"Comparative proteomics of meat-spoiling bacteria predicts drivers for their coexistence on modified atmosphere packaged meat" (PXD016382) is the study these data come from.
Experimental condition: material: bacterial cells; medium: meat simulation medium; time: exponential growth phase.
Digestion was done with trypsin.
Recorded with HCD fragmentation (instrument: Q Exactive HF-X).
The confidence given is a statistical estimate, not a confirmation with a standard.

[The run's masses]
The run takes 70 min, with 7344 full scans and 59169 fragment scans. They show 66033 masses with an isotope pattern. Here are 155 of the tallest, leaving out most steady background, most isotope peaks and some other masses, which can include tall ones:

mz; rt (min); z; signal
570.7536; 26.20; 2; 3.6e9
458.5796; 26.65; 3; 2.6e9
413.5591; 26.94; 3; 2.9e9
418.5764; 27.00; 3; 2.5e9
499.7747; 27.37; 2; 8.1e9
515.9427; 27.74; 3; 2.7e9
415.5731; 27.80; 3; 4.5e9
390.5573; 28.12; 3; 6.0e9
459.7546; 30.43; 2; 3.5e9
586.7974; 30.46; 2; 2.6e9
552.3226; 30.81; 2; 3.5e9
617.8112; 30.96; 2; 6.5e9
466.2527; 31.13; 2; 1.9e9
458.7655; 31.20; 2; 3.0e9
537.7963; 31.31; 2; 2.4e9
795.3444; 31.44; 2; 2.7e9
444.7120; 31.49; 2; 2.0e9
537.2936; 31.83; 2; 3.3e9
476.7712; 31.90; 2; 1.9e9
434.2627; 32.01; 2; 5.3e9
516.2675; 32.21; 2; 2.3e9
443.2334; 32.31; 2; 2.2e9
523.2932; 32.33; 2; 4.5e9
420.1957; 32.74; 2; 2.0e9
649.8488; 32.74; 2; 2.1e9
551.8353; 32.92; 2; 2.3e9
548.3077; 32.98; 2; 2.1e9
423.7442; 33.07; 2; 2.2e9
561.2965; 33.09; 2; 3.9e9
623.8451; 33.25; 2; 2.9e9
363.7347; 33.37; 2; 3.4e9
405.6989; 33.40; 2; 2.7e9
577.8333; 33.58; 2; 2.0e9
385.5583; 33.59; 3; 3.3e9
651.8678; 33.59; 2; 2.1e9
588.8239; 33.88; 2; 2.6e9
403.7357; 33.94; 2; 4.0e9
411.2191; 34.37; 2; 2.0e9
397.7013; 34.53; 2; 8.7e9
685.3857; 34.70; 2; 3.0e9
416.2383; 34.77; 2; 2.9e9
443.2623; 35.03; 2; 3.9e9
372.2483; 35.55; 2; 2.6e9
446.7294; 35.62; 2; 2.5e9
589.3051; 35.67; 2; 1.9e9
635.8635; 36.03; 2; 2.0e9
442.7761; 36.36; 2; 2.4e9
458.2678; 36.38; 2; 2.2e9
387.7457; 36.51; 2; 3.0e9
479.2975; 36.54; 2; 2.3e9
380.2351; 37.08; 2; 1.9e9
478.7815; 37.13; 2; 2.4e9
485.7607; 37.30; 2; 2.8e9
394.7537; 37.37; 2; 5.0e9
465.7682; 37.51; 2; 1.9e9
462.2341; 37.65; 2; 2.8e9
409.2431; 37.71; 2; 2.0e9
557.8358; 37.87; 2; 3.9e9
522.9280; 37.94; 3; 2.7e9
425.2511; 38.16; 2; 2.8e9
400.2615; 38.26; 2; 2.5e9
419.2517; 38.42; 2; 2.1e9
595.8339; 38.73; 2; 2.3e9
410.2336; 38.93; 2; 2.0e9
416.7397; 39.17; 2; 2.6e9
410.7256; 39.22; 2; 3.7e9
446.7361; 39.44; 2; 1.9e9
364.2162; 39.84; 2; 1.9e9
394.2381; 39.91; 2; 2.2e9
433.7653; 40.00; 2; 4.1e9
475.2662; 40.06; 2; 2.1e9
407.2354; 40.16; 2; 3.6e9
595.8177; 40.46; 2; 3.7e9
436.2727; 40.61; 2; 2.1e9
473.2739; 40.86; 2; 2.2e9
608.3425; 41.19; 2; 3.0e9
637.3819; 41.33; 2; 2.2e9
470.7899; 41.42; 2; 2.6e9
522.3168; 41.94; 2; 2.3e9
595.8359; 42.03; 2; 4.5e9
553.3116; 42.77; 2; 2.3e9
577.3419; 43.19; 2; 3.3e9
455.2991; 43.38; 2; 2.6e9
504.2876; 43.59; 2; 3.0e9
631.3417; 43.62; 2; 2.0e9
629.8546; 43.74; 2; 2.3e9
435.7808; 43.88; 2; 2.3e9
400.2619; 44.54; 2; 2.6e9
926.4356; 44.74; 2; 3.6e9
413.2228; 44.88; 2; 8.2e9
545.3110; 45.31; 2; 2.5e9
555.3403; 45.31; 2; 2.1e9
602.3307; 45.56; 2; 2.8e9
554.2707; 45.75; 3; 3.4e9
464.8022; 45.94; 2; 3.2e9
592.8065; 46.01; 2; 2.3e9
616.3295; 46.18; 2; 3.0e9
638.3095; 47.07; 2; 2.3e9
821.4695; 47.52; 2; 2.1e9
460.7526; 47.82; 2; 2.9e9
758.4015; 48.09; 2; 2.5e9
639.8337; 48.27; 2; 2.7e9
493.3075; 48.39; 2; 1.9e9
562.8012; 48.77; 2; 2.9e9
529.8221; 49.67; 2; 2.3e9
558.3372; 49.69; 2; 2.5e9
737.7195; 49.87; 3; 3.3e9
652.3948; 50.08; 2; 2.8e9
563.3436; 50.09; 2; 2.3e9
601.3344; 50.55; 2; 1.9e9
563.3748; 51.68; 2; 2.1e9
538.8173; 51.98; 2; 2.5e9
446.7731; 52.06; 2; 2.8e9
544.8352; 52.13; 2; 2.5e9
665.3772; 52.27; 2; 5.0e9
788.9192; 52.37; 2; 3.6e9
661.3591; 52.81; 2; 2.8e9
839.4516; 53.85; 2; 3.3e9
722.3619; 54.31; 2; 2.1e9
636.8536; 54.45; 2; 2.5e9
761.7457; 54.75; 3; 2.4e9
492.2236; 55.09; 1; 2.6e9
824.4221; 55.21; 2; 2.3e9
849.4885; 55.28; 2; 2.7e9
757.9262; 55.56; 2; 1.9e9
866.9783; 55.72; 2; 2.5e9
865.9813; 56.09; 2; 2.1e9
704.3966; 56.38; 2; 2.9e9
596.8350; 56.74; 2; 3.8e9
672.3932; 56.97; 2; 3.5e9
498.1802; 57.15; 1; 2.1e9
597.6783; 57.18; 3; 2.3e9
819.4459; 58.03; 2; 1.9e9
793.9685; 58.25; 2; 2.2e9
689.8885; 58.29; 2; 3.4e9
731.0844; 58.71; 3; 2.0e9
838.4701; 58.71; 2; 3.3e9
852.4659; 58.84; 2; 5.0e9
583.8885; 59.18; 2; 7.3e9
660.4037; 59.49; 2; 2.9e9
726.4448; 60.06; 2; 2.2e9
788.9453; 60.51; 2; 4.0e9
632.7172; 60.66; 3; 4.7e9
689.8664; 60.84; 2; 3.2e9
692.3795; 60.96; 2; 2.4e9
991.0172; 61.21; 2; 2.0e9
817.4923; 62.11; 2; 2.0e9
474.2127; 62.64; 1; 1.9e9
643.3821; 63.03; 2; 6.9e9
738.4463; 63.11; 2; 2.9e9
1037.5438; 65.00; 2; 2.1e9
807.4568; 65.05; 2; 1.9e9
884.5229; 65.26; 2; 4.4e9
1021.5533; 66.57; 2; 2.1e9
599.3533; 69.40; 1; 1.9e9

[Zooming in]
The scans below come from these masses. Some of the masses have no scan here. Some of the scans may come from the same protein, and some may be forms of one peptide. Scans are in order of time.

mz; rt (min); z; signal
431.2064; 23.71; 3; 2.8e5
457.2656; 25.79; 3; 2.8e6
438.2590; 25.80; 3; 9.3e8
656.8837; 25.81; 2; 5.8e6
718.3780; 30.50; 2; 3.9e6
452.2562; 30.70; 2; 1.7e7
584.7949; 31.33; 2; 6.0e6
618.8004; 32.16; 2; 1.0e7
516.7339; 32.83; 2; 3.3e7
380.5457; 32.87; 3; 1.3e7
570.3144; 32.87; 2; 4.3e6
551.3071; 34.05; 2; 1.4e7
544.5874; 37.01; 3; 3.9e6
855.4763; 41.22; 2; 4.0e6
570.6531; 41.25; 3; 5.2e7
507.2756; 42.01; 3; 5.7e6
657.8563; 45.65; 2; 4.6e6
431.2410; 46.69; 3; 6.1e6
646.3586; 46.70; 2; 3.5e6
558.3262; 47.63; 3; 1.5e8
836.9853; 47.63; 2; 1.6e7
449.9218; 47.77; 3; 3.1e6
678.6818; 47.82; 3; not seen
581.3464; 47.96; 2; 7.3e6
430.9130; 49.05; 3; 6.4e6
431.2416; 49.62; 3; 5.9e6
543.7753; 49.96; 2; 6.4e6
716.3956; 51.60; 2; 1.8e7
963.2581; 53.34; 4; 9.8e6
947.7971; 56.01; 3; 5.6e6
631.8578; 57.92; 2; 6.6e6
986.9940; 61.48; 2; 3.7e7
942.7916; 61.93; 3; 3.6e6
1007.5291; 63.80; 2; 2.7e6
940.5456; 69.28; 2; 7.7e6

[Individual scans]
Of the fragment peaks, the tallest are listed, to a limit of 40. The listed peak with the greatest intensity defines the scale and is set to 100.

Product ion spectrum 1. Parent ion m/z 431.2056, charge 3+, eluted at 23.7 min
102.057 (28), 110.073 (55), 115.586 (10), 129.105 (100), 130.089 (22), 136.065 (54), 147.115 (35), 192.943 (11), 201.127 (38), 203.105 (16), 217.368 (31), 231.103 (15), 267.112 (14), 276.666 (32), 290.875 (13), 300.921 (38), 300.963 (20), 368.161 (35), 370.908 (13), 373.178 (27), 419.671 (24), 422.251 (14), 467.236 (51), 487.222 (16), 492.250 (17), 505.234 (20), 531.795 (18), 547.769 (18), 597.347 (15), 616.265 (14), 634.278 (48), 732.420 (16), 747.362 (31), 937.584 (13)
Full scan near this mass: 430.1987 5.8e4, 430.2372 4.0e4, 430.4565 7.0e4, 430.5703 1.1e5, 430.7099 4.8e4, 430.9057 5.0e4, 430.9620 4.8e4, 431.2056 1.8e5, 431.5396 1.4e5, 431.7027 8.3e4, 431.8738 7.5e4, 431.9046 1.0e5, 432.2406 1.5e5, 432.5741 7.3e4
Top hit: no confident match

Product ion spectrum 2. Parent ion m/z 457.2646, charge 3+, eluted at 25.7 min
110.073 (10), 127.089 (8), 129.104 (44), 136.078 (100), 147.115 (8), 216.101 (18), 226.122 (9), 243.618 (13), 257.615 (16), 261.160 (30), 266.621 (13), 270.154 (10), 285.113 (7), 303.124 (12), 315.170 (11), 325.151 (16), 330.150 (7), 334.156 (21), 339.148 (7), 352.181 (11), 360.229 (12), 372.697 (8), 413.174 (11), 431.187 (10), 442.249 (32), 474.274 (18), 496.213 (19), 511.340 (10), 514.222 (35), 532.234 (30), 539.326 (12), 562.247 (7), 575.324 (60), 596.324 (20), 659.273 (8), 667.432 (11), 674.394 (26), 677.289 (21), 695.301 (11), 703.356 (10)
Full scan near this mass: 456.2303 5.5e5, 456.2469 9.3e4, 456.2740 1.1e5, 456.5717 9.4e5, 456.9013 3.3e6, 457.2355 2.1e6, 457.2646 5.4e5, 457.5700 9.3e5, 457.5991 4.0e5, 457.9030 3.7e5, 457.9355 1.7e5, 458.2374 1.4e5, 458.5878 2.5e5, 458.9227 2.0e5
Top hit: VRPSVKPIC(cam)E(cam)K - tentative, 40%; none of these - tentative, 60%
Fragment assignments: 129.104 is y1-H2O; 315.170 is y2-H2O; 667.432 is b6; 352.181 is y5++; 703.356 is y5; 147.115 is y1

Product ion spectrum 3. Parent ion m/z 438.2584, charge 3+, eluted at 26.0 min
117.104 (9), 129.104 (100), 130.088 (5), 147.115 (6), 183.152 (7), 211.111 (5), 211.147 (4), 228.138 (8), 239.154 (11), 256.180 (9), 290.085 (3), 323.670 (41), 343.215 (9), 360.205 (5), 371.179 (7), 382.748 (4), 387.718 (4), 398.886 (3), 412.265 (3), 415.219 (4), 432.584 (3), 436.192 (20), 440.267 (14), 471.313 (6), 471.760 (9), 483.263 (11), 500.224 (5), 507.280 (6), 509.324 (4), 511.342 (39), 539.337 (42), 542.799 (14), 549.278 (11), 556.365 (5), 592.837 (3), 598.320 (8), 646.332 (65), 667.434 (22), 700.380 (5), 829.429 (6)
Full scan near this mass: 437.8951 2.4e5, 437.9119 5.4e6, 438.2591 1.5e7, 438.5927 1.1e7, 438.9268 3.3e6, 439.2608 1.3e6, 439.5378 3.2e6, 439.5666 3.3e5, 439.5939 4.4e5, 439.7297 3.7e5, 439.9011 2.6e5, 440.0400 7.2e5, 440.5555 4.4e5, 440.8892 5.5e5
Top hit: VRPSVKPIC(cam)EK - firm, 99%
Fragment assignments: 129.104 is y1-H2O; 646.332 is y5; 539.337 is b5; 323.670 is y5++; 511.342 is a5; 667.434 is b6; 436.192 is y3; 440.267 is b4; 239.154 is b2-NH3; 549.278 is y4; 471.760 is y8-H2O++; 256.180 is b2; 371.179 is internal PIC(cam); 183.152 is internal PI-CO; 147.115 is y1; 500.224 is internal PIC(cam)E; 130.088 is y1-NH3; 382.748 is b7++; 211.147 is internal PI; 387.718 is y6++; 290.085 is internal C(cam)E; 432.584 is parent-NH3+++
Likely co-fragmented peptide: VQAALENDKPAR/3 at m/z 437.91, with 228.138 is b2; 343.215 is y3; 471.313 is y4; 700.380 is y6; 829.429 is y7

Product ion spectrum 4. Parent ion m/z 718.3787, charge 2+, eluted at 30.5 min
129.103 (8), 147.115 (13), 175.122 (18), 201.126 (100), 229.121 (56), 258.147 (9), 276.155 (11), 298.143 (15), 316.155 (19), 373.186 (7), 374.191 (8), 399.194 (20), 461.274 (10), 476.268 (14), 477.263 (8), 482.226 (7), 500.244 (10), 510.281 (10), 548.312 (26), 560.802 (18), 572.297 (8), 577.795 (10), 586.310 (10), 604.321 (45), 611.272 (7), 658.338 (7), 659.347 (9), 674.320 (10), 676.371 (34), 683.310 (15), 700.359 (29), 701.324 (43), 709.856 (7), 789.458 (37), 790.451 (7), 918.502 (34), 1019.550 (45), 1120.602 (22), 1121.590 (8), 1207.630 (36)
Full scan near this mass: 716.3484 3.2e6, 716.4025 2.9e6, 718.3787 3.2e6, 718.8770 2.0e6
Top hit: DLSTTEIQSK(cam)EK - fair, 75%; none of these - speculative, 25%
Fragment assignments: 201.126 is a2; 229.121 is b2; 604.321 is y10++; 1019.550 is y8; 789.458 is y6; 1207.630 is y10; 918.502 is y7; 676.371 is y5; 548.312 is y4; 1120.602 is y9; 399.194 is b4-H2O; 316.155 is b3; 560.802 is y9++; 298.143 is b3-H2O; 147.115 is y1; 510.281 is y8++; 500.244 is b5-H2O; 461.274 is y3; 659.347 is y5-NH3; 258.147 is y2-H2O; 129.103 is y1-H2O

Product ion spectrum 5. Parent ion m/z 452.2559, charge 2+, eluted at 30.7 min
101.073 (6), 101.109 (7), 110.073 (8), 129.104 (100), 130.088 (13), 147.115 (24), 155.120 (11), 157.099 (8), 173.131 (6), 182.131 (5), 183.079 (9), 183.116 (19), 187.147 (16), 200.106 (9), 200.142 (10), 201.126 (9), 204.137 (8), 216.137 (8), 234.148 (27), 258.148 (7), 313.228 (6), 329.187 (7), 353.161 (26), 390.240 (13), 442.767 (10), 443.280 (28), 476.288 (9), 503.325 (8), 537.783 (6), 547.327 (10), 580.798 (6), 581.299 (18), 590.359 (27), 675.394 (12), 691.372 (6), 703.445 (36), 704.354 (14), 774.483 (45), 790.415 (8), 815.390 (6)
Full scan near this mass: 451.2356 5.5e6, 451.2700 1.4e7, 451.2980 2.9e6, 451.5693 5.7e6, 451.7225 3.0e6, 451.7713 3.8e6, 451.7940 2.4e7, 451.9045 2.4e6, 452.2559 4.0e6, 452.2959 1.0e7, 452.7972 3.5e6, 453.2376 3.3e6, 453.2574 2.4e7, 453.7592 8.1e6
Top hit: LDQASLTR - fair, 80%; APTSKANSK - speculative, 5%; none of these - speculative, 15%
More than one peptide fits the precursor and some of the fragments.
Fragment assignments (first sequence): 547.327 is y5; 201.126 is a2; 476.288 is y4; 790.415 is y7; 329.187 is a3

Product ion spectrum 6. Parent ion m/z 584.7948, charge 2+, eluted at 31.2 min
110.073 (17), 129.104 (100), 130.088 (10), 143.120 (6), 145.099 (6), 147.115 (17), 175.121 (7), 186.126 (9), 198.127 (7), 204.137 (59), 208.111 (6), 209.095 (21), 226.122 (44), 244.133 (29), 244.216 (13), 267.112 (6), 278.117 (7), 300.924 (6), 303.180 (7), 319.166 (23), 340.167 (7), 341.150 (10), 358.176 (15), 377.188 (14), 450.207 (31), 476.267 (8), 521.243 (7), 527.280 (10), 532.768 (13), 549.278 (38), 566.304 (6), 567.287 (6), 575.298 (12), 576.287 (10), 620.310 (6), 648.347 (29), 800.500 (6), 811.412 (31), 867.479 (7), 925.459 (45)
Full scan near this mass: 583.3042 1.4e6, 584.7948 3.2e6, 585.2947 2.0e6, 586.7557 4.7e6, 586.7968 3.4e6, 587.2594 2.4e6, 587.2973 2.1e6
Top hit: DKNYVVMDGK - firm, 99%
Fragment assignments: 129.104 is y1-H2O; 204.137 is y2; 925.459 is y8; 226.122 is b2-H2O; 549.278 is y5; 811.412 is y7; 450.207 is y4; 648.347 is y6; 244.133 is b2; 319.166 is y3; 147.115 is y1; 358.176 is b3; 377.188 is internal NYV; 130.088 is y1-NH3; 576.287 is parent-NH3++; 341.150 is b3-NH3; 527.280 is y9++; 186.126 is y2-H2O; 340.167 is b3-H2O; 521.243 is b4; 278.117 is internal NY; 620.310 is b5

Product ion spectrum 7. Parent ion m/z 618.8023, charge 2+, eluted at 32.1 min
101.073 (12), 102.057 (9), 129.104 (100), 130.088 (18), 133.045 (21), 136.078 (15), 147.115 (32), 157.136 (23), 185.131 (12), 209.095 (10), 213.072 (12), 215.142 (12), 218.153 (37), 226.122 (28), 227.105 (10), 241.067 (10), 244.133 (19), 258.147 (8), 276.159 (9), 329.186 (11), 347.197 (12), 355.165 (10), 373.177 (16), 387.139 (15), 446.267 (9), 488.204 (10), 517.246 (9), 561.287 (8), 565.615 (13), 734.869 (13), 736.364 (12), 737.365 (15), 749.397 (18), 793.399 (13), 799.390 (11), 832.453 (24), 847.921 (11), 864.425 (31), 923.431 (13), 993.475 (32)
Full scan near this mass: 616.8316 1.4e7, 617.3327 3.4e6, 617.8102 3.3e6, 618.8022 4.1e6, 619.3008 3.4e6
Top hit: DKEN(deam)SMAALEK - firm, 98%
Fragment assignments: 129.104 is y1-H2O; 993.475 is y9; 147.115 is y1; 864.425 is y8; 226.122 is b2-H2O; 244.133 is b2; 130.088 is y1-NH3; 749.397 is y7; 373.177 is b3; 227.105 is b2-NH3; 488.204 is b4; 355.165 is b3-H2O; 102.057 is imm E; 276.159 is y2; 561.287 is y10++; 258.147 is y2-H2O

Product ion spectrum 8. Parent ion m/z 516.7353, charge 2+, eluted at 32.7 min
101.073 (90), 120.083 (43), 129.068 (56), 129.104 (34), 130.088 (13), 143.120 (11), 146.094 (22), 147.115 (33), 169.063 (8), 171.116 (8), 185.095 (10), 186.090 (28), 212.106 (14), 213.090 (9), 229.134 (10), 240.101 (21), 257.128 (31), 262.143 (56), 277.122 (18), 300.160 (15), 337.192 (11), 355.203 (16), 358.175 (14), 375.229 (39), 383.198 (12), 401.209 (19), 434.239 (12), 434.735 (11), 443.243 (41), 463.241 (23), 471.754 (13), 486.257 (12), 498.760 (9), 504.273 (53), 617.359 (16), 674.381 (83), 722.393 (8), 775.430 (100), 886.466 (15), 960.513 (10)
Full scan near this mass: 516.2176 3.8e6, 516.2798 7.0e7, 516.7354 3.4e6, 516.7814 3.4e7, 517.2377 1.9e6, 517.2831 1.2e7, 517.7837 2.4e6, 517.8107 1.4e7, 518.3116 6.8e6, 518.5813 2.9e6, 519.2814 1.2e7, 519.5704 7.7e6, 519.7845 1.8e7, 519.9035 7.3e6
Top hit: GENAYGYMK - tentative, 60%; none of these - tentative, 40%
Fragment assignments: 147.115 is y1; 130.088 is y1-NH3; 169.063 is b2-H2O

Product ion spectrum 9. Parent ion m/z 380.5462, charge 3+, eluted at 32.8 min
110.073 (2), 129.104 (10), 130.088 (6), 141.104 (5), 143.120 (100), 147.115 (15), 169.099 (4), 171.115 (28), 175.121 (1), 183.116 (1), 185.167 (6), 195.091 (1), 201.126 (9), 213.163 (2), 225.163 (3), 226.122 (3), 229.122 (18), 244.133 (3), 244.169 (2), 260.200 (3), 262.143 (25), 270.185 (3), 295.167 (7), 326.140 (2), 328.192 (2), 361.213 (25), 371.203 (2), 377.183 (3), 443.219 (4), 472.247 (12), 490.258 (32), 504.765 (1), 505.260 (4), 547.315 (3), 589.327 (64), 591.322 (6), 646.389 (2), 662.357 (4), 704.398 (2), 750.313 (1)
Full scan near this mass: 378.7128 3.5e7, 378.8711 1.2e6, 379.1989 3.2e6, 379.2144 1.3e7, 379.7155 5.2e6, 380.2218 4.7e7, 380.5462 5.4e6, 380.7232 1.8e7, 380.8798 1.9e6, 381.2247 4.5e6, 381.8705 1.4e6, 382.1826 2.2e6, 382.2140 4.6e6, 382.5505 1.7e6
Top hit: LQGHSLDELK - tentative, 60%; none of these - tentative, 40%
Fragment assignments: 147.115 is y1; 130.088 is y1-NH3; 505.260 is b5-H2O; 260.200 is y2; 110.073 is imm H; 504.765 is y9-H2O++

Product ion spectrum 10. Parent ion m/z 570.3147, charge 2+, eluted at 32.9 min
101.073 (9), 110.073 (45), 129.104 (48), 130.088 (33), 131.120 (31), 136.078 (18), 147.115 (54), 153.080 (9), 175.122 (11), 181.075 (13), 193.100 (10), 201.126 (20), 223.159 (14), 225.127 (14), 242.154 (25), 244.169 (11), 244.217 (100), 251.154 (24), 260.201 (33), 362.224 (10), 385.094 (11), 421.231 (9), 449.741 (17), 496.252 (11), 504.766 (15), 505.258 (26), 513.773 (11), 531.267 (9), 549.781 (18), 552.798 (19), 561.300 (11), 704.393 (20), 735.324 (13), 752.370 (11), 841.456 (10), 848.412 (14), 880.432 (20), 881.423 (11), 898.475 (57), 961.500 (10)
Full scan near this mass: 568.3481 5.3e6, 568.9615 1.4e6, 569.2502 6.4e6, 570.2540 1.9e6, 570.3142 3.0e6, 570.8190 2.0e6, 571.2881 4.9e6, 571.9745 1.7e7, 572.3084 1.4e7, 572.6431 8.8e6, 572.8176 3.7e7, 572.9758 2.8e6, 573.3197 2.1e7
Top hit: LQGHSLDELK - firm, 99%
Fragment assignments: 898.475 is y8; 147.115 is y1; 129.104 is y1-H2O; 110.073 is imm H; 130.088 is y1-NH3; 260.201 is y2; 505.258 is b5-H2O; 242.154 is b2; 704.393 is y6; 201.126 is internal SL; 880.432 is b8; 449.741 is y8++; 504.766 is y9-H2O++; 225.127 is b2-NH3; 513.773 is y9++; 841.456 is y7; 421.231 is y7++; 101.073 is imm Q

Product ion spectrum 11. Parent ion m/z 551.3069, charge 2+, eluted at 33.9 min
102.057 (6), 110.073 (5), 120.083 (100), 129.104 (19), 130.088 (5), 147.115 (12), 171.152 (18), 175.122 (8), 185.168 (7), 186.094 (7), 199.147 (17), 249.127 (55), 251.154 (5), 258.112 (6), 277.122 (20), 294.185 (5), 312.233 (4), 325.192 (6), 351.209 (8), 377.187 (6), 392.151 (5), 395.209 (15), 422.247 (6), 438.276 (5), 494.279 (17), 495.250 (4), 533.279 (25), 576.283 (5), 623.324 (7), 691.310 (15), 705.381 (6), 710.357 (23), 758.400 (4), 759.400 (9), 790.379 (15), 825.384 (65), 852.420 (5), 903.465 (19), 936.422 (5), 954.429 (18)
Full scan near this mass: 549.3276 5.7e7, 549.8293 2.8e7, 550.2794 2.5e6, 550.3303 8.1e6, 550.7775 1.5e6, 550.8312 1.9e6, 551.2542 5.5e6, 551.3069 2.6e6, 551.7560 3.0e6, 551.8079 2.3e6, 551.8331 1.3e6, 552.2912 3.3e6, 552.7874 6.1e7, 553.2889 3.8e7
Top hit: VVIVDENTGR - firm, 99%
Fragment assignments: 903.465 is y8; 171.152 is a2; 199.147 is b2; 790.379 is y7; 691.310 is y6; 175.122 is y1; 102.057 is imm E; 576.283 is y5; 312.233 is b3
Likely co-fragmented peptide: FEDSEVGYR/2 at m/z 551.25, with 277.122 is b2; 392.151 is b3; 395.209 is y3; 494.279 is y4; 623.324 is y5; 710.357 is y6; 825.384 is y7; 954.429 is y8

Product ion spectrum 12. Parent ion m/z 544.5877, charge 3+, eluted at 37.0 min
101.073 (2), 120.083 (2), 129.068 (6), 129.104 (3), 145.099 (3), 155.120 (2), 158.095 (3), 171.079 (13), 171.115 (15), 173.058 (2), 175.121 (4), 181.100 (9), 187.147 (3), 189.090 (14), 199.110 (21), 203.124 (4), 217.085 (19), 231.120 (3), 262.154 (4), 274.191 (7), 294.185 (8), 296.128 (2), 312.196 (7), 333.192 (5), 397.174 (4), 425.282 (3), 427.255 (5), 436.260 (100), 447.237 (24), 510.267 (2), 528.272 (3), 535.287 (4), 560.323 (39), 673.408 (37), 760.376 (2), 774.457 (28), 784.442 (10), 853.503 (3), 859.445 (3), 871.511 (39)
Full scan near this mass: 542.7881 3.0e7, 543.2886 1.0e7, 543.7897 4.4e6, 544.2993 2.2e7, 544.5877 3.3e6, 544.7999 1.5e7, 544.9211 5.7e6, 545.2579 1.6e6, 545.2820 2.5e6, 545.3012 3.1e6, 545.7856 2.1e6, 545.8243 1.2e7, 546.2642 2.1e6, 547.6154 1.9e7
Top hit: NAQEAMEAHNFDVR - tentative, 60%; none of these - tentative, 40%
Fragment assignments: 274.191 is y2; 175.121 is y1; 158.095 is a2; 120.083 is imm F

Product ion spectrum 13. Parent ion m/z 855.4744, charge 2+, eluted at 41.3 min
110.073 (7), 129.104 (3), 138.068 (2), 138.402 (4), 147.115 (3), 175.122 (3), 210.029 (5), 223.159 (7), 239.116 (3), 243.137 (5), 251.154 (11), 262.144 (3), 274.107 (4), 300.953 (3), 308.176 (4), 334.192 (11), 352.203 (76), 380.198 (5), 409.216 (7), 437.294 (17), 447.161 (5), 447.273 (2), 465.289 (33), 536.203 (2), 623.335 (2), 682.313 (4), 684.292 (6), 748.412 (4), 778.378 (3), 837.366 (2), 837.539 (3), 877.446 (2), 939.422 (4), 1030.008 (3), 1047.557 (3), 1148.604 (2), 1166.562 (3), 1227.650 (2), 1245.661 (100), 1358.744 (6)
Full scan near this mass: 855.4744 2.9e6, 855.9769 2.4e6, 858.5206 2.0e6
Top hit: LTHIPTGLVTASQSER - good, 90%
Fragment assignments: 1245.661 is y12; 352.203 is b3; 465.289 is b4; 437.294 is a4; 251.154 is internal HI; 334.192 is b3-H2O; 110.073 is imm H; 223.159 is internal HI-CO; 1358.744 is y13; 748.412 is y14++; 175.122 is y1; 1047.557 is y10; 778.378 is y7; 239.116 is internal TH; 877.446 is y8; 623.335 is y12++; 447.273 is b4-H2O; 1227.650 is y12-H2O; 1148.604 is y11

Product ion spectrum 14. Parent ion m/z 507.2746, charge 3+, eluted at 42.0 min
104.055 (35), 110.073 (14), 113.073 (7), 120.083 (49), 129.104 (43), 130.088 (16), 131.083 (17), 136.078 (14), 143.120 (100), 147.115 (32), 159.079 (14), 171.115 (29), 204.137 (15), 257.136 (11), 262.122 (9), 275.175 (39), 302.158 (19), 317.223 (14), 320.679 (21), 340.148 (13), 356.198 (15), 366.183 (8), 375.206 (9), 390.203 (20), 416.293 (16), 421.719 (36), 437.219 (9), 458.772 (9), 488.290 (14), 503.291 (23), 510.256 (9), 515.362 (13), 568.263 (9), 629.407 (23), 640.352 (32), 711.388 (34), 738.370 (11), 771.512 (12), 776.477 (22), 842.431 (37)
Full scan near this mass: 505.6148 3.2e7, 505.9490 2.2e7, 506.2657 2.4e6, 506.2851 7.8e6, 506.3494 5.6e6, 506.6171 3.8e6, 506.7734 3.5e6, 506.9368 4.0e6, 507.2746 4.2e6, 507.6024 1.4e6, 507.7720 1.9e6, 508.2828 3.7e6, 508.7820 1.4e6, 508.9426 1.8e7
Top hit: VHLMTANTYLAER isolated at M+1 - speculative, 30%; DEMVKRVTDAIDK - speculative, 5%; none of these - fair, 65%
More than one peptide fits the precursor and some of the fragments.
Fragment assignments (first sequence): 104.055 is imm M; 136.078 is imm Y; 110.073 is imm H; 488.290 is y4; 375.206 is y3

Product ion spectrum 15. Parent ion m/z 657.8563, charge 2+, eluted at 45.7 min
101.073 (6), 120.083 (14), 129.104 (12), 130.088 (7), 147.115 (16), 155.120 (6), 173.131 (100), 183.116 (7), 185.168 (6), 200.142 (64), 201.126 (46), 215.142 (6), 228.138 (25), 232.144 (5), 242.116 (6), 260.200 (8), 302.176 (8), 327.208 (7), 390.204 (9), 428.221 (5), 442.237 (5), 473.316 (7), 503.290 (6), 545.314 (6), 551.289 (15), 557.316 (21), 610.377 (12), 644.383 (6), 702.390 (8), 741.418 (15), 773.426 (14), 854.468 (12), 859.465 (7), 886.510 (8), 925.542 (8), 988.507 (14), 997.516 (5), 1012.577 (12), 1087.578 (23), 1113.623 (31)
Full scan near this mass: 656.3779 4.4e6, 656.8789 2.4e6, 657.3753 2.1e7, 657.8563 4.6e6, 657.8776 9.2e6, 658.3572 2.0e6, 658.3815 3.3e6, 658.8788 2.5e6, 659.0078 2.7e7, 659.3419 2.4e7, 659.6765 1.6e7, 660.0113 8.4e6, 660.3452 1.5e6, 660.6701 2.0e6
Top hit: NIVEENLLNEK - firm, 99%
Fragment assignments: 200.142 is a2; 228.138 is b2; 1087.578 is y9; 147.115 is y1; 988.507 is y8; 129.104 is y1-H2O; 390.204 is y3; 130.088 is y1-NH3; 327.208 is b3; 859.465 is y7; 503.290 is y4
Likely co-fragmented peptide: LGEQIEVEIQR/2 at m/z 657.37, with 428.221 is b4; 545.314 is y4; 644.383 is y5; 773.426 is y6; 886.510 is y7

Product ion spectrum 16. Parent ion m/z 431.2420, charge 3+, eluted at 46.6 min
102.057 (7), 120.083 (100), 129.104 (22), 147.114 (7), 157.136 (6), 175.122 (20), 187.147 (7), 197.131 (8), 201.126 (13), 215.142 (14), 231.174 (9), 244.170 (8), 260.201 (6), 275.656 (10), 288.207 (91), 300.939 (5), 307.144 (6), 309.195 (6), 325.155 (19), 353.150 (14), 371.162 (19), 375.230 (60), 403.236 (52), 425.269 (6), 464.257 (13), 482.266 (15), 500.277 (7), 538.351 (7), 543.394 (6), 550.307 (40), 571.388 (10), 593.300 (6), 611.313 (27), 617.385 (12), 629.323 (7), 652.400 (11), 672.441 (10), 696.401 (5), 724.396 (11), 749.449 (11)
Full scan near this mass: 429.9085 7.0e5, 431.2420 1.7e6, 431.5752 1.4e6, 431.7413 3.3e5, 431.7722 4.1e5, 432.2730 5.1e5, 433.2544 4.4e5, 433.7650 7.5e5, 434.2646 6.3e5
Top hit: ELKEELFN(deam)LR - firm, 99%
Fragment assignments: 120.083 is imm F; 288.207 is y2; 403.236 is y3; 550.307 is y4; 611.313 is b5-H2O; 175.122 is y1; 482.266 is b4-H2O; 215.142 is a2; 724.396 is b6-H2O; 275.656 is y4++; 102.057 is a1; 629.323 is b5; 500.277 is b4

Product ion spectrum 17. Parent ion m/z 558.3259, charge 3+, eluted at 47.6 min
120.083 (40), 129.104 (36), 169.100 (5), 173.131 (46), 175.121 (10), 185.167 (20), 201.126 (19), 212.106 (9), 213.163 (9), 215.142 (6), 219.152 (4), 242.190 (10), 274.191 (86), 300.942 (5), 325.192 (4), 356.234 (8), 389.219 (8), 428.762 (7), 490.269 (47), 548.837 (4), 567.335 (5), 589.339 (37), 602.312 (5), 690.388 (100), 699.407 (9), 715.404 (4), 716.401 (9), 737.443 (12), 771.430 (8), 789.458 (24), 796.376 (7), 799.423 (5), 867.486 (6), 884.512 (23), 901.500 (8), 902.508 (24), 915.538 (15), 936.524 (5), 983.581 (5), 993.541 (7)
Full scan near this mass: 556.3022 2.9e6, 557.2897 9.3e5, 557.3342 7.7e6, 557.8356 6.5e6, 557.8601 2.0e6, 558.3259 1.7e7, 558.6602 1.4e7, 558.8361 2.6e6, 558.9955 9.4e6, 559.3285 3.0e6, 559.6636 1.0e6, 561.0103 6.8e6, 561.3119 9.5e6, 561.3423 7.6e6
Top hit: LKNPNLGFVTVTDVR - firm, 99%
Fragment assignments: 690.388 is y6; 274.191 is y2; 490.269 is y4; 173.131 is internal VT-CO; 120.083 is imm F; 589.339 is y5; 789.458 is y7; 884.512 is b8; 201.126 is internal VT; 737.443 is b7; 175.121 is y1; 242.190 is b2; 212.106 is internal NP; 771.430 is y14-H2O++; 389.219 is y3; 356.234 is b3; 993.541 is y9; 867.486 is b8-NH3; 936.524 is y8; 567.335 is b5; 983.581 is b9; 325.192 is internal PNL

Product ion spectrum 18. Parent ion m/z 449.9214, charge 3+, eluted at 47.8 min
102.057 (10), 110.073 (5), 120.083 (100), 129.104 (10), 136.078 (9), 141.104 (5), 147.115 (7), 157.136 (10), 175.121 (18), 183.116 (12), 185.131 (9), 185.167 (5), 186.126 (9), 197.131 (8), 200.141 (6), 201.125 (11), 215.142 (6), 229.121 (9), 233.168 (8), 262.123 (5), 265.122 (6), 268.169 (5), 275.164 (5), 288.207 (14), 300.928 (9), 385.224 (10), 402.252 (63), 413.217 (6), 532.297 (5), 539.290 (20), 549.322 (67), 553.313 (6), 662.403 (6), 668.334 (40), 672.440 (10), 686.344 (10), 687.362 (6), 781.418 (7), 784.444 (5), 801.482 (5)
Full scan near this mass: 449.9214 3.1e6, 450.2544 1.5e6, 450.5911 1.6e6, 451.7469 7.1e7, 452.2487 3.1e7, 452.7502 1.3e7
Top hit: ELK(cam)EELFNLR - tentative, 45%; (cam)-ELKEELFNLR - speculative, 15%; ELKE(cam)ELFNLR - speculative, 10%; none of these - speculative, 30%
Positional isomers that this scan does not fully resolve.
Fragment assignments (first sequence): 120.083 is imm F; 549.322 is y4; 402.252 is y3; 668.334 is b5-H2O; 539.290 is b4-H2O; 175.121 is y1; 288.207 is y2; 385.224 is y3-NH3; 102.057 is a1; 686.344 is b5; 781.418 is b6-H2O; 662.403 is y5; 215.142 is a2; 553.313 is y8++; 275.164 is y4++; 532.297 is y4-NH3; 262.123 is internal FN

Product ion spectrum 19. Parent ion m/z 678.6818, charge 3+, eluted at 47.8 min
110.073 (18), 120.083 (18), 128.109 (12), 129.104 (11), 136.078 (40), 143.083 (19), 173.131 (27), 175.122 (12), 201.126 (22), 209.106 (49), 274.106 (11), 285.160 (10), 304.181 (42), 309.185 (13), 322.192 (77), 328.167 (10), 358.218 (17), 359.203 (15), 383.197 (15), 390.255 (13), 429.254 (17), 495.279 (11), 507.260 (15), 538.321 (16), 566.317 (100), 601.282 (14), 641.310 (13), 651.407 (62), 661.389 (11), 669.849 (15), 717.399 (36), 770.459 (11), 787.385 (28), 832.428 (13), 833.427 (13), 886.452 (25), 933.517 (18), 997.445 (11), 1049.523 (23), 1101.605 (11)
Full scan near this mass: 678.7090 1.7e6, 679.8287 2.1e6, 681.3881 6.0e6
Top hit: VTGDLSQANVYVSVMGHEK - good, 90%
Fragment assignments: 136.078 is imm Y; 787.385 is y7; 173.131 is a2; 886.452 is y8; 1049.523 is y9; 201.126 is b2; 110.073 is imm H; 601.282 is y5; 129.104 is y1-H2O; 274.106 is internal TGD; 285.160 is internal ANV
Likely co-fragmented peptide: KLTEQGIYPAVDPLASSSR/3 at m/z 678.04, with 175.122 is y1; 507.260 is y5; 717.399 is y7; 832.428 is y8; 933.517 is b8; 1101.605 is b10

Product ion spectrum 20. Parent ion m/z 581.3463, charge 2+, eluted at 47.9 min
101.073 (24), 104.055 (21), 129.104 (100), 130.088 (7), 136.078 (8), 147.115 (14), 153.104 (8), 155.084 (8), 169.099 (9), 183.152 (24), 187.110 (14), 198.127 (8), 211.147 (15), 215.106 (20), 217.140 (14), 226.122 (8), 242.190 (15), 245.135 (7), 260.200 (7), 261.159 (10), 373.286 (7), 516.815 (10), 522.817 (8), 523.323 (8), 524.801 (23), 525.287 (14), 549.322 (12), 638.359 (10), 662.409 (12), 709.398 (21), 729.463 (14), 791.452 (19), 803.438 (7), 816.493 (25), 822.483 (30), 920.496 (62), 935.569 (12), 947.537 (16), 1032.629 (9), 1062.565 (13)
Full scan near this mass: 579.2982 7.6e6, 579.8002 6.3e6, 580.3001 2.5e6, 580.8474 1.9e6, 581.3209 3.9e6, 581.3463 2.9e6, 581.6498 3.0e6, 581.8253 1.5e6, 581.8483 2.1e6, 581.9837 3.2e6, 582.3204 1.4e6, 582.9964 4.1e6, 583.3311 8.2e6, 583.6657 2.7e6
Top hit: LKEELFNLR - firm, 99%
Fragment assignments: 920.496 is y7; 524.801 is y8++; 791.452 is y6; 242.190 is b2; 662.409 is y5; 549.322 is y4

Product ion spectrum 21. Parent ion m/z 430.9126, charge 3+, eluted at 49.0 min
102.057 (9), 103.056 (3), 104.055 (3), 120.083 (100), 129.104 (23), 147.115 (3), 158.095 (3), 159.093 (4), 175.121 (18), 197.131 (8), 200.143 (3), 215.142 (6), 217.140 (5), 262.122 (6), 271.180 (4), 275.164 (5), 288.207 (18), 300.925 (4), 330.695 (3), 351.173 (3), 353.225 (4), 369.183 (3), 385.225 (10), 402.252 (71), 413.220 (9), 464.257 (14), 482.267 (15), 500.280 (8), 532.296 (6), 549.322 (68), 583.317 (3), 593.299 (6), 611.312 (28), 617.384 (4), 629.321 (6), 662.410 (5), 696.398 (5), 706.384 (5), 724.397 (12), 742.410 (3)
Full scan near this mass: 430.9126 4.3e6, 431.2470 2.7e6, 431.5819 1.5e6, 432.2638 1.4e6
Against scan 16, the neutral mass is about 0.99 Da lighter. The peaks in common include scan 16's b4, b5, y1 and y2. Moved by the same mass, divided by the ion's charge: scan 16's y3 to 402.252, y4 to 549.322, y4++ to 275.164.
Top hit: ELKEELFNLR - firm, 99%
Fragment assignments: 120.083 is imm F; 402.252 is y3; 549.322 is y4; 611.312 is b5-H2O; 288.207 is y2; 175.121 is y1; 482.267 is b4-H2O; 724.397 is b6-H2O; 385.225 is y3-NH3; 102.057 is a1; 500.280 is b4; 532.296 is y4-NH3; 629.321 is b5; 262.122 is internal FN; 215.142 is a2; 275.164 is y4++; 662.410 is y5; 353.225 is b3-H2O; 271.180 is y2-NH3; 158.095 is y1-NH3; 742.410 is b6

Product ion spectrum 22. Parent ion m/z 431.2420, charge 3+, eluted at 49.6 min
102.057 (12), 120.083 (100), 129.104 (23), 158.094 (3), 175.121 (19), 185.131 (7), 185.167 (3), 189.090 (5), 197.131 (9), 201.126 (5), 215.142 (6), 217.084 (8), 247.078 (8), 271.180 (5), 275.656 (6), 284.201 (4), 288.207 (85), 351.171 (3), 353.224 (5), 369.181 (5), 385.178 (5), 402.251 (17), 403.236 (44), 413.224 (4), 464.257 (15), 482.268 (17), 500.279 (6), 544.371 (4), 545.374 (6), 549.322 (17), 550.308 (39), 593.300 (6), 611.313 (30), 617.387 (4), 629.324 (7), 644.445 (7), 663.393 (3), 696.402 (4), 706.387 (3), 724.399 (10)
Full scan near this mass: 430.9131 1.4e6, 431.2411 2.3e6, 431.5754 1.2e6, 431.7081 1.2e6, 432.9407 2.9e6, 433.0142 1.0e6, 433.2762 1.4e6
Same precursor as scan 16, but 3 min later. The peaks in common include that scan's b4, b5, y1, y2, y3, y4 and y4++.
Top hit: ELKEELFN(deam)LR - firm, 99%
Fragment assignments: 120.083 is imm F; 288.207 is y2; 403.236 is y3; 550.308 is y4; 611.313 is b5-H2O; 175.121 is y1; 482.268 is b4-H2O; 102.057 is a1; 724.399 is b6-H2O; 629.324 is b5; 500.279 is b4; 215.142 is a2; 275.656 is y4++; 353.224 is b3-H2O; 271.180 is y2-NH3; 663.393 is y5; 158.094 is y1-NH3

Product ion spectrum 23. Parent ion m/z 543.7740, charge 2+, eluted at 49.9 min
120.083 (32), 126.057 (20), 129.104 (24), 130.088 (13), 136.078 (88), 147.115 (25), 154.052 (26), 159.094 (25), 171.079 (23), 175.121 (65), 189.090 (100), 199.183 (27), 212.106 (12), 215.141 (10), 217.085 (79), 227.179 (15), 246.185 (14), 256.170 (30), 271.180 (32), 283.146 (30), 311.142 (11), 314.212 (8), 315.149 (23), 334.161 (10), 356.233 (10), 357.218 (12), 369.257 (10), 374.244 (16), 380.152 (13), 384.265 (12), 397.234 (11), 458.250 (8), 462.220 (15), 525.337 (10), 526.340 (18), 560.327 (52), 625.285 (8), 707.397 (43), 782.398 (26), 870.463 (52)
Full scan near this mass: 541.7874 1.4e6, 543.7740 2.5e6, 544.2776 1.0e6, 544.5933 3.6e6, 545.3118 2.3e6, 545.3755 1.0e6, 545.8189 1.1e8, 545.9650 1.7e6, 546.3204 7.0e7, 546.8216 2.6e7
Top hit: SEYFWQVK - firm, 99%
Fragment assignments: 189.090 is a2; 136.078 is imm Y; 217.085 is b2; 870.463 is y6; 560.327 is y4; 707.397 is y5; 120.083 is imm F; 283.146 is internal YF-CO; 147.115 is y1; 159.094 is imm W; 129.104 is y1-H2O; 315.149 is internal WQ; 374.244 is y3; 462.220 is internal FWQ; 246.185 is y2; 380.152 is b3; 130.088 is y1-NH3; 357.218 is y3-NH3; 311.142 is internal YF; 334.161 is internal FW; 356.233 is y3-H2O; 625.285 is internal YFWQ

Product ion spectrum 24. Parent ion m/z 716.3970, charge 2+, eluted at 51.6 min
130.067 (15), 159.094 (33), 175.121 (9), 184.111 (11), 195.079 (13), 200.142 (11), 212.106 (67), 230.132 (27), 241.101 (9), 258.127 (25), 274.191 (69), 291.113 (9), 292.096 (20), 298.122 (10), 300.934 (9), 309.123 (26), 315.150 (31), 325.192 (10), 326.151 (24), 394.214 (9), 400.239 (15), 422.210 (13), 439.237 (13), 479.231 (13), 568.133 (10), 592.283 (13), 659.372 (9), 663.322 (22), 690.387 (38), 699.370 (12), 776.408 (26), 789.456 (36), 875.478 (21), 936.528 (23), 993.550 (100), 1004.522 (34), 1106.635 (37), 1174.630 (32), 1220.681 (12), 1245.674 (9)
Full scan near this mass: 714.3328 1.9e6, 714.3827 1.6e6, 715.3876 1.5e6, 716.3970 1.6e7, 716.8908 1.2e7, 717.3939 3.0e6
Against scan 17, the neutral mass is about 241.18 Da lighter. Recurring here: that scan's y1, y2, y6, y7, y8 and y9. Shifted by that mass: that scan's b5 to 326.151 (b3 here).
Top hit: NPNLGFVTVTDVR - firm, 99%
Fragment assignments: 993.550 is y9; 274.191 is y2; 212.106 is b2; 690.387 is y6; 1106.635 is y10; 789.456 is y7; 309.123 is b3-NH3; 326.151 is b3; 936.528 is y8; 439.237 is b4; 479.231 is b5-NH3; 195.079 is b2-NH3; 422.210 is b4-NH3; 1220.681 is y11; 184.111 is a2; 325.192 is internal PNL; 175.121 is y1; 659.372 is y12++
Likely co-fragmented peptide: WAGIEVIATC(cam)SPK/2 at m/z 716.38, with 258.127 is b2; 315.150 is b3; 592.283 is y5; 663.322 is y6; 776.408 is y7; 875.478 is y8; 1004.522 is y9; 1174.630 is y11; 1245.674 is y12

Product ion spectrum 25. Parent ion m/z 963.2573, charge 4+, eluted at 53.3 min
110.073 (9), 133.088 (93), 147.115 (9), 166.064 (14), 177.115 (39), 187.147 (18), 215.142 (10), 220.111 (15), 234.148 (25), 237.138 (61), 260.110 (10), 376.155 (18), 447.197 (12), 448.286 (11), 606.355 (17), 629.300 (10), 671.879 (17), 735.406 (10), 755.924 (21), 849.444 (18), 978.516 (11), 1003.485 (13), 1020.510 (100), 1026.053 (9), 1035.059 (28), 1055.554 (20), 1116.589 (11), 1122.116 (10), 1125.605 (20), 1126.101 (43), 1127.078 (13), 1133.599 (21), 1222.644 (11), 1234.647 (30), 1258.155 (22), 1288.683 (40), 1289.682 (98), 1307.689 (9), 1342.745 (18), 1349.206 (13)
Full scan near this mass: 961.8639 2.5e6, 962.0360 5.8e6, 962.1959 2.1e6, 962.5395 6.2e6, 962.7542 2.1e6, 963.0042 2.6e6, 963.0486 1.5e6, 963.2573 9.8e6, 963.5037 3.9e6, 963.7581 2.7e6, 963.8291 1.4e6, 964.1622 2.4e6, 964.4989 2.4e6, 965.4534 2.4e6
Top hit: VHPLTEATAGQANTSLLNHIPYDAVTIGNNEGTTLSK isolated at M+2 - good, 90%
Fragment assignments: 1020.510 is y10; 237.138 is b2; 1234.647 is y12; 1035.059 is b20++; 234.148 is y2; 1258.155 is b24++; 1133.599 is y11; 187.147 is internal LT-CO; 376.155 is internal PYD; 606.355 is y6; 1003.485 is y10-NH3; 1349.206 is b26-H2O++; 447.197 is internal PYDA; 978.516 is b19++; 1222.644 is b23++; 448.286 is y4; 735.406 is y7; 215.142 is internal LT; 147.115 is y1; 1026.053 is b20-H2O++; 110.073 is imm H; 1307.689 is b25++

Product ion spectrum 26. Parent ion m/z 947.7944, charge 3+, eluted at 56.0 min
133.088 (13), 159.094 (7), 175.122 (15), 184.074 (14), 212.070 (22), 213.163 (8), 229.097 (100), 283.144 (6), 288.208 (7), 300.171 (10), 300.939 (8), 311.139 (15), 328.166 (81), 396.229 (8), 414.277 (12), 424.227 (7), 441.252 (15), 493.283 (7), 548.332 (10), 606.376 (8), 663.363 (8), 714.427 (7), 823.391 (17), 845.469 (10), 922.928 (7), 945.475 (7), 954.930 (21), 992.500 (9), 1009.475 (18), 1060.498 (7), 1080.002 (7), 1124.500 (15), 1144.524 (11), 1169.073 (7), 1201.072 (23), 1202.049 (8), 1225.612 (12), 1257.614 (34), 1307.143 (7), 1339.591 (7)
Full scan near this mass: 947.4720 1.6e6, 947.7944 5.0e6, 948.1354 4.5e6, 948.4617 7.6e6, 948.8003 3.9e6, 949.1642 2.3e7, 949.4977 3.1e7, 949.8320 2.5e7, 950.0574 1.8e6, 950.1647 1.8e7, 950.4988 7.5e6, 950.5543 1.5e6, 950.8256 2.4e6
Top hit: NNVLLELHPGAGGTESQDWC(cam)DM(ox)LLR - firm, 99%
Fragment assignments: 229.097 is b2; 328.166 is b3; 1257.614 is y22++; 1201.072 is y21++; 212.070 is b2-NH3; 954.930 is y17++; 1009.475 is y7; 823.391 is y6; 311.139 is b3-NH3; 175.122 is y1; 441.252 is b4; 1124.500 is y8; 1225.612 is y22-CH4SO++; 1144.524 is y20++; 548.332 is y4; 300.171 is a3; 663.363 is y5; 213.163 is internal VL; 1307.143 is y23++; 1169.073 is y21-CH4SO++; 424.227 is b4-NH3; 945.475 is y7-CH4SO; 288.208 is y2; 1060.498 is y8-CH4SO; 1339.591 is y10; 1080.002 is y19++; 159.094 is imm W; 922.928 is y17-CH4SO++; 493.283 is internal LELH; 283.144 is internal PGAG

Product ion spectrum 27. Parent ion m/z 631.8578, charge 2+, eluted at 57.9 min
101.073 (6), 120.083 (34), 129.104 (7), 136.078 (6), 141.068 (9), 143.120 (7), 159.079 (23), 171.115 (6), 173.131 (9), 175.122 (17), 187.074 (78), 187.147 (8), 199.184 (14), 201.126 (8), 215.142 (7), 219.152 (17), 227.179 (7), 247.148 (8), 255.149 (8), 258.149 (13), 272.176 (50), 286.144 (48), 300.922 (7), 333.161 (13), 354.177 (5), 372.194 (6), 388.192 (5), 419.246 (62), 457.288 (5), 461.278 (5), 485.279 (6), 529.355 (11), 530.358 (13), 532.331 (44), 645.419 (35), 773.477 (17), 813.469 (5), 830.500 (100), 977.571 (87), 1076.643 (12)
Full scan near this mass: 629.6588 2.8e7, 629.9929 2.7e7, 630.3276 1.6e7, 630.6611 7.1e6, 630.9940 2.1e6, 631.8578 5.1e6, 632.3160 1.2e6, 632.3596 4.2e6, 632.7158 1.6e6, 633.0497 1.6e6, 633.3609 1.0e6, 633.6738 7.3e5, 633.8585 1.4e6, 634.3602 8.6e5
Top hit: GEVFGQILFPR - firm, 99%
Fragment assignments: 830.500 is y7; 977.571 is y8; 187.074 is b2; 419.246 is y3; 272.176 is y2; 286.144 is b3; 532.331 is y4; 645.419 is y5; 120.083 is imm F; 159.079 is a2; 219.152 is internal VF-CO; 175.122 is y1; 773.477 is y6; 199.184 is internal IL-CO; 333.161 is internal FGQ; 258.149 is a3; 1076.643 is y9; 247.148 is internal VF; 255.149 is y2-NH3; 227.179 is internal IL; 101.073 is imm Q; 813.469 is y7-NH3

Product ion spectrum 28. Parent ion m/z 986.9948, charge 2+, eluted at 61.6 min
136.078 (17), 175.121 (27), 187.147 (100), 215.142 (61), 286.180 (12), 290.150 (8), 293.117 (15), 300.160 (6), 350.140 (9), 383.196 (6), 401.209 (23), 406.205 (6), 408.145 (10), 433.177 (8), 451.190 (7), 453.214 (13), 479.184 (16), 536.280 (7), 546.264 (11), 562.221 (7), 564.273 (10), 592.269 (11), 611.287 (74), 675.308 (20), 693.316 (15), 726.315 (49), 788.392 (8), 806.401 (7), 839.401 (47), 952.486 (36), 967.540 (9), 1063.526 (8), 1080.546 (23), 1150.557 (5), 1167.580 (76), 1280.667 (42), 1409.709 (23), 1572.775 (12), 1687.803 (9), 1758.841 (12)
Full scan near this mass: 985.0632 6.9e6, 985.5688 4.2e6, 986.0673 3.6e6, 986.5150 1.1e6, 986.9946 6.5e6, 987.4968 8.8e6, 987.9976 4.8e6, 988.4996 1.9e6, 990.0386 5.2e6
Top hit: TIADYELSQLLDGTYDR - firm, 99%
Fragment assignments: 187.147 is a2; 1167.580 is y10; 611.287 is y5; 215.142 is b2; 726.315 is y6; 839.401 is y7; 1280.667 is y11; 952.486 is y8; 175.121 is y1; 1409.709 is y12; 1080.546 is y9; 401.209 is b4; 675.308 is b6-H2O; 136.078 is imm Y; 479.184 is internal ADYE; 293.117 is internal YE; 693.316 is b6; 453.214 is y3; 286.180 is b3; 1758.841 is y15; 1572.775 is y13; 546.264 is b5-H2O; 408.145 is internal DYE; 564.273 is b5; 1687.803 is y14; 350.140 is internal ADY; 788.392 is b7-H2O; 290.150 is y2; 1063.526 is y9-NH3; 806.401 is b7; 536.280 is a5; 406.205 is internal YEL; 300.160 is internal IAD; 383.196 is b4-H2O; 1150.557 is y10-NH3

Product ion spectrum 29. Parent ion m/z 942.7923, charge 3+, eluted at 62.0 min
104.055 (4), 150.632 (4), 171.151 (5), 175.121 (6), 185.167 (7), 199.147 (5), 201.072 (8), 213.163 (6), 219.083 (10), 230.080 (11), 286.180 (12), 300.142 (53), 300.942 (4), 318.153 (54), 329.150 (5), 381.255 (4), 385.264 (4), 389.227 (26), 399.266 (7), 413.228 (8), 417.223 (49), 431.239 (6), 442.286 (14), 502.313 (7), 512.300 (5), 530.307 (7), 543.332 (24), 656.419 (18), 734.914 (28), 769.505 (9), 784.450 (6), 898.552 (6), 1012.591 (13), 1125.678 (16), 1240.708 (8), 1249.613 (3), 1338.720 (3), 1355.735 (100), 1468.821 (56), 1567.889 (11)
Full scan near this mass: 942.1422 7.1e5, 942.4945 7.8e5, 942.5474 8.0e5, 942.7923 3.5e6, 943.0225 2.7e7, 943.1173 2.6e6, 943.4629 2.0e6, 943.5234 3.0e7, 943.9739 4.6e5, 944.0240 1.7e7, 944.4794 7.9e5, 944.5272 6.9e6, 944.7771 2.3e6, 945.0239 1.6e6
Top hit: unknown

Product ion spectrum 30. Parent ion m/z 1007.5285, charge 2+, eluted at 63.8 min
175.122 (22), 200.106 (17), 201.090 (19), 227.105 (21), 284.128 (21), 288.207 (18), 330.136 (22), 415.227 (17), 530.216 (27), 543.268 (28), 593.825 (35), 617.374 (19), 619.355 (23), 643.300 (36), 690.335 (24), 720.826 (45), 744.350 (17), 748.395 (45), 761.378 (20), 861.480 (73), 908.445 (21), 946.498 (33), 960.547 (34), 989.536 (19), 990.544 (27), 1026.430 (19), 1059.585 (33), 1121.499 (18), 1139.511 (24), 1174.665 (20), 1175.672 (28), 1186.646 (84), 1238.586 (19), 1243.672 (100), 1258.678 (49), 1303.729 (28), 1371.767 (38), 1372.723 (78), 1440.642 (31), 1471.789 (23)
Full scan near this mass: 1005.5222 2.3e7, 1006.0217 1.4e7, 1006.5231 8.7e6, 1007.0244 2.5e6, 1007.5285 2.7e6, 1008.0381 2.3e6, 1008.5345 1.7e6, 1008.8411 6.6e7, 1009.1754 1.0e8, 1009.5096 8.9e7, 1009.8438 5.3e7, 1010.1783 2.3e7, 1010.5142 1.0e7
Top hit: AEAEEILAQLEEAGASAAIK - tentative, 40%; none of these - tentative, 60%
Fragment assignments: 1258.678 is y13; 1371.767 is y14; 643.300 is b6; 1059.585 is y11; 946.498 is y10; 530.216 is b5; 201.090 is b2; 617.374 is y7

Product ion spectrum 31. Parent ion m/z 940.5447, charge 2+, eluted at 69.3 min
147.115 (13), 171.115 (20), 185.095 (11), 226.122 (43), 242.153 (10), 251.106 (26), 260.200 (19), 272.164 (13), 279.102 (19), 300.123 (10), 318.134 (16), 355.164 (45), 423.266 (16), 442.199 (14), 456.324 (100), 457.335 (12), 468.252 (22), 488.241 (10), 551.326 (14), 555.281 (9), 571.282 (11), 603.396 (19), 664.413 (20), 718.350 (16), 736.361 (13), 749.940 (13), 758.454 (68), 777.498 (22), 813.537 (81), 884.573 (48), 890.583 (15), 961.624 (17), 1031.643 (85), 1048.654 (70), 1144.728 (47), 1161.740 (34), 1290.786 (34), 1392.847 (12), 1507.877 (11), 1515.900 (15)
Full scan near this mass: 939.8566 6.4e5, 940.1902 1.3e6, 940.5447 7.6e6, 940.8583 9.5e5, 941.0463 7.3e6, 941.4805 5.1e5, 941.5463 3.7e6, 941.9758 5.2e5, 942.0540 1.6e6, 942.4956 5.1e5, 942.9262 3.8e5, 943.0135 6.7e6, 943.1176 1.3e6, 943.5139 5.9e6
Top hit: VATTDTFIFAPLFPVIK - firm, 99%
Fragment assignments: 456.324 is y4; 1031.643 is y9; 813.537 is y7; 884.573 is y8; 1144.728 is y10; 171.115 is b2; 260.200 is y2; 603.396 is y5; 718.350 is b7-H2O; 318.134 is internal TTD; 736.361 is b7; 147.115 is y1; 272.164 is b3; 1392.847 is y12; 571.282 is b6-H2O; 1507.877 is y13; 300.123 is internal TTD-H2O; 488.241 is b5

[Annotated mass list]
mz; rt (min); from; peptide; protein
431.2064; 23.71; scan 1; unknown; -
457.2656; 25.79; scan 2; VRPSVKPIC(cam)E(cam)K (only a guess); rpmJ, if the peptide is right
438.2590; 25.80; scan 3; VRPSVKPIC(cam)EK; rpmJ
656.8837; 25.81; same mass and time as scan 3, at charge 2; VRPSVKPIC(cam)EK; rpmJ
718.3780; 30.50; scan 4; DLSTTEIQSK(cam)EK (uncertain); rpmC, if the peptide is right
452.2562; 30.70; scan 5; LDQASLTR (uncertain); secA, if the peptide is right
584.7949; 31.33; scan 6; DKNYVVMDGK; secA
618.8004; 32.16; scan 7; DKEN(deam)SMAALEK; rbfA
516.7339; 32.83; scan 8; GENAYGYMK (uncertain); prfB, if the peptide is right
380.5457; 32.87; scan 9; LQGHSLDELK (uncertain); Amino acid permease (A0A1D2KMQ0), if the peptide is right
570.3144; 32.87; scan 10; LQGHSLDELK; Amino acid permease (A0A1D2KMQ0)
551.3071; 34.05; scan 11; VVIVDENTGR; secA
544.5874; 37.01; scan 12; NAQEAMEAHNFDVR (uncertain); secA, if the peptide is right
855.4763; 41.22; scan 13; LTHIPTGLVTASQSER; prfB
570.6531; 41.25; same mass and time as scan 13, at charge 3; LTHIPTGLVTASQSER; prfB
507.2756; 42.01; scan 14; VHLMTANTYLAER isolated at M+1 (only a guess); secA, if the peptide is right
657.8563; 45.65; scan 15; NIVEENLLNEK; Serine/threonine protein phosphatase (A0A291KH48)
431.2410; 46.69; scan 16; ELKEELFN(deam)LR; rpmC
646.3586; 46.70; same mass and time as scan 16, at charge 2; ELKEELFN(deam)LR; rpmC
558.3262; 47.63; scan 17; LKNPNLGFVTVTDVR; rbfA
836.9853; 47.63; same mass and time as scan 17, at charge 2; LKNPNLGFVTVTDVR; rbfA
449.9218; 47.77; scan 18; ELK(cam)EELFNLR (only a guess); rpmC, if the peptide is right
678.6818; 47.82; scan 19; VTGDLSQANVYVSVMGHEK; rbfA
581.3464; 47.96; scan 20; LKEELFNLR; rpmC
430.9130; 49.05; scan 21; ELKEELFNLR; rpmC
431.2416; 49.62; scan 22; ELKEELFN(deam)LR; rpmC
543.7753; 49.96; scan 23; SEYFWQVK; secA
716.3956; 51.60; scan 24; NPNLGFVTVTDVR; rbfA
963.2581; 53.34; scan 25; VHPLTEATAGQANTSLLNHIPYDAVTIGNNEGTTLSK isolated at M+2; Serine/threonine protein phosphatase (A0A291KH48)
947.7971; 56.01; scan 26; NNVLLELHPGAGGTESQDWC(cam)DM(ox)LLR; prfB
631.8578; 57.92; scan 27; GEVFGQILFPR; Serine/threonine protein phosphatase (A0A291KH48)
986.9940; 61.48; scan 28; TIADYELSQLLDGTYDR; prfB
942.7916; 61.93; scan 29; unknown; -
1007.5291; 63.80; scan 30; AEAEEILAQLEEAGASAAIK (only a guess); -
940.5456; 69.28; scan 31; VATTDTFIFAPLFPVIK; Serine/threonine protein phosphatase (A0A291KH48)

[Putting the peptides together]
- Scans 6, 11 and 23: 3 peptides of Protein translocase subunit SecA (secA, A0A1D2LN33). These scans cover residues 263-270 and 297-316 of its 806 residues. Scans 5, 12 and 14 may belong here too.
- Scans 7, 17, 19 and 24: 4 peptides of Ribosome-binding factor A (rbfA, A0A1D2K5S2). These scans cover residues 25-69 of its 115 residues.
- Scans 13, 26 and 28: 3 peptides of Peptide chain release factor 2 (prfB, A0A291BYI4). These scans cover residues 101-142 and 255-270 of its 360 residues. Scan 8 may belong here too.
- Scans 15, 25, 27 and 31: 4 peptides of Serine/threonine protein phosphatase (CNY62_08345, A0A291KH48). These scans cover residues 54-90, 375-385, 409-425 and 439-449 of its 450 residues.
- Scans 16, 20, 21 and 22: 2 peptides of Large ribosomal subunit protein uL29 (rpmC, A0A1D2L5H8). These scans cover residues 20-29 of its 63 residues. Scans 4 and 18 may belong here too.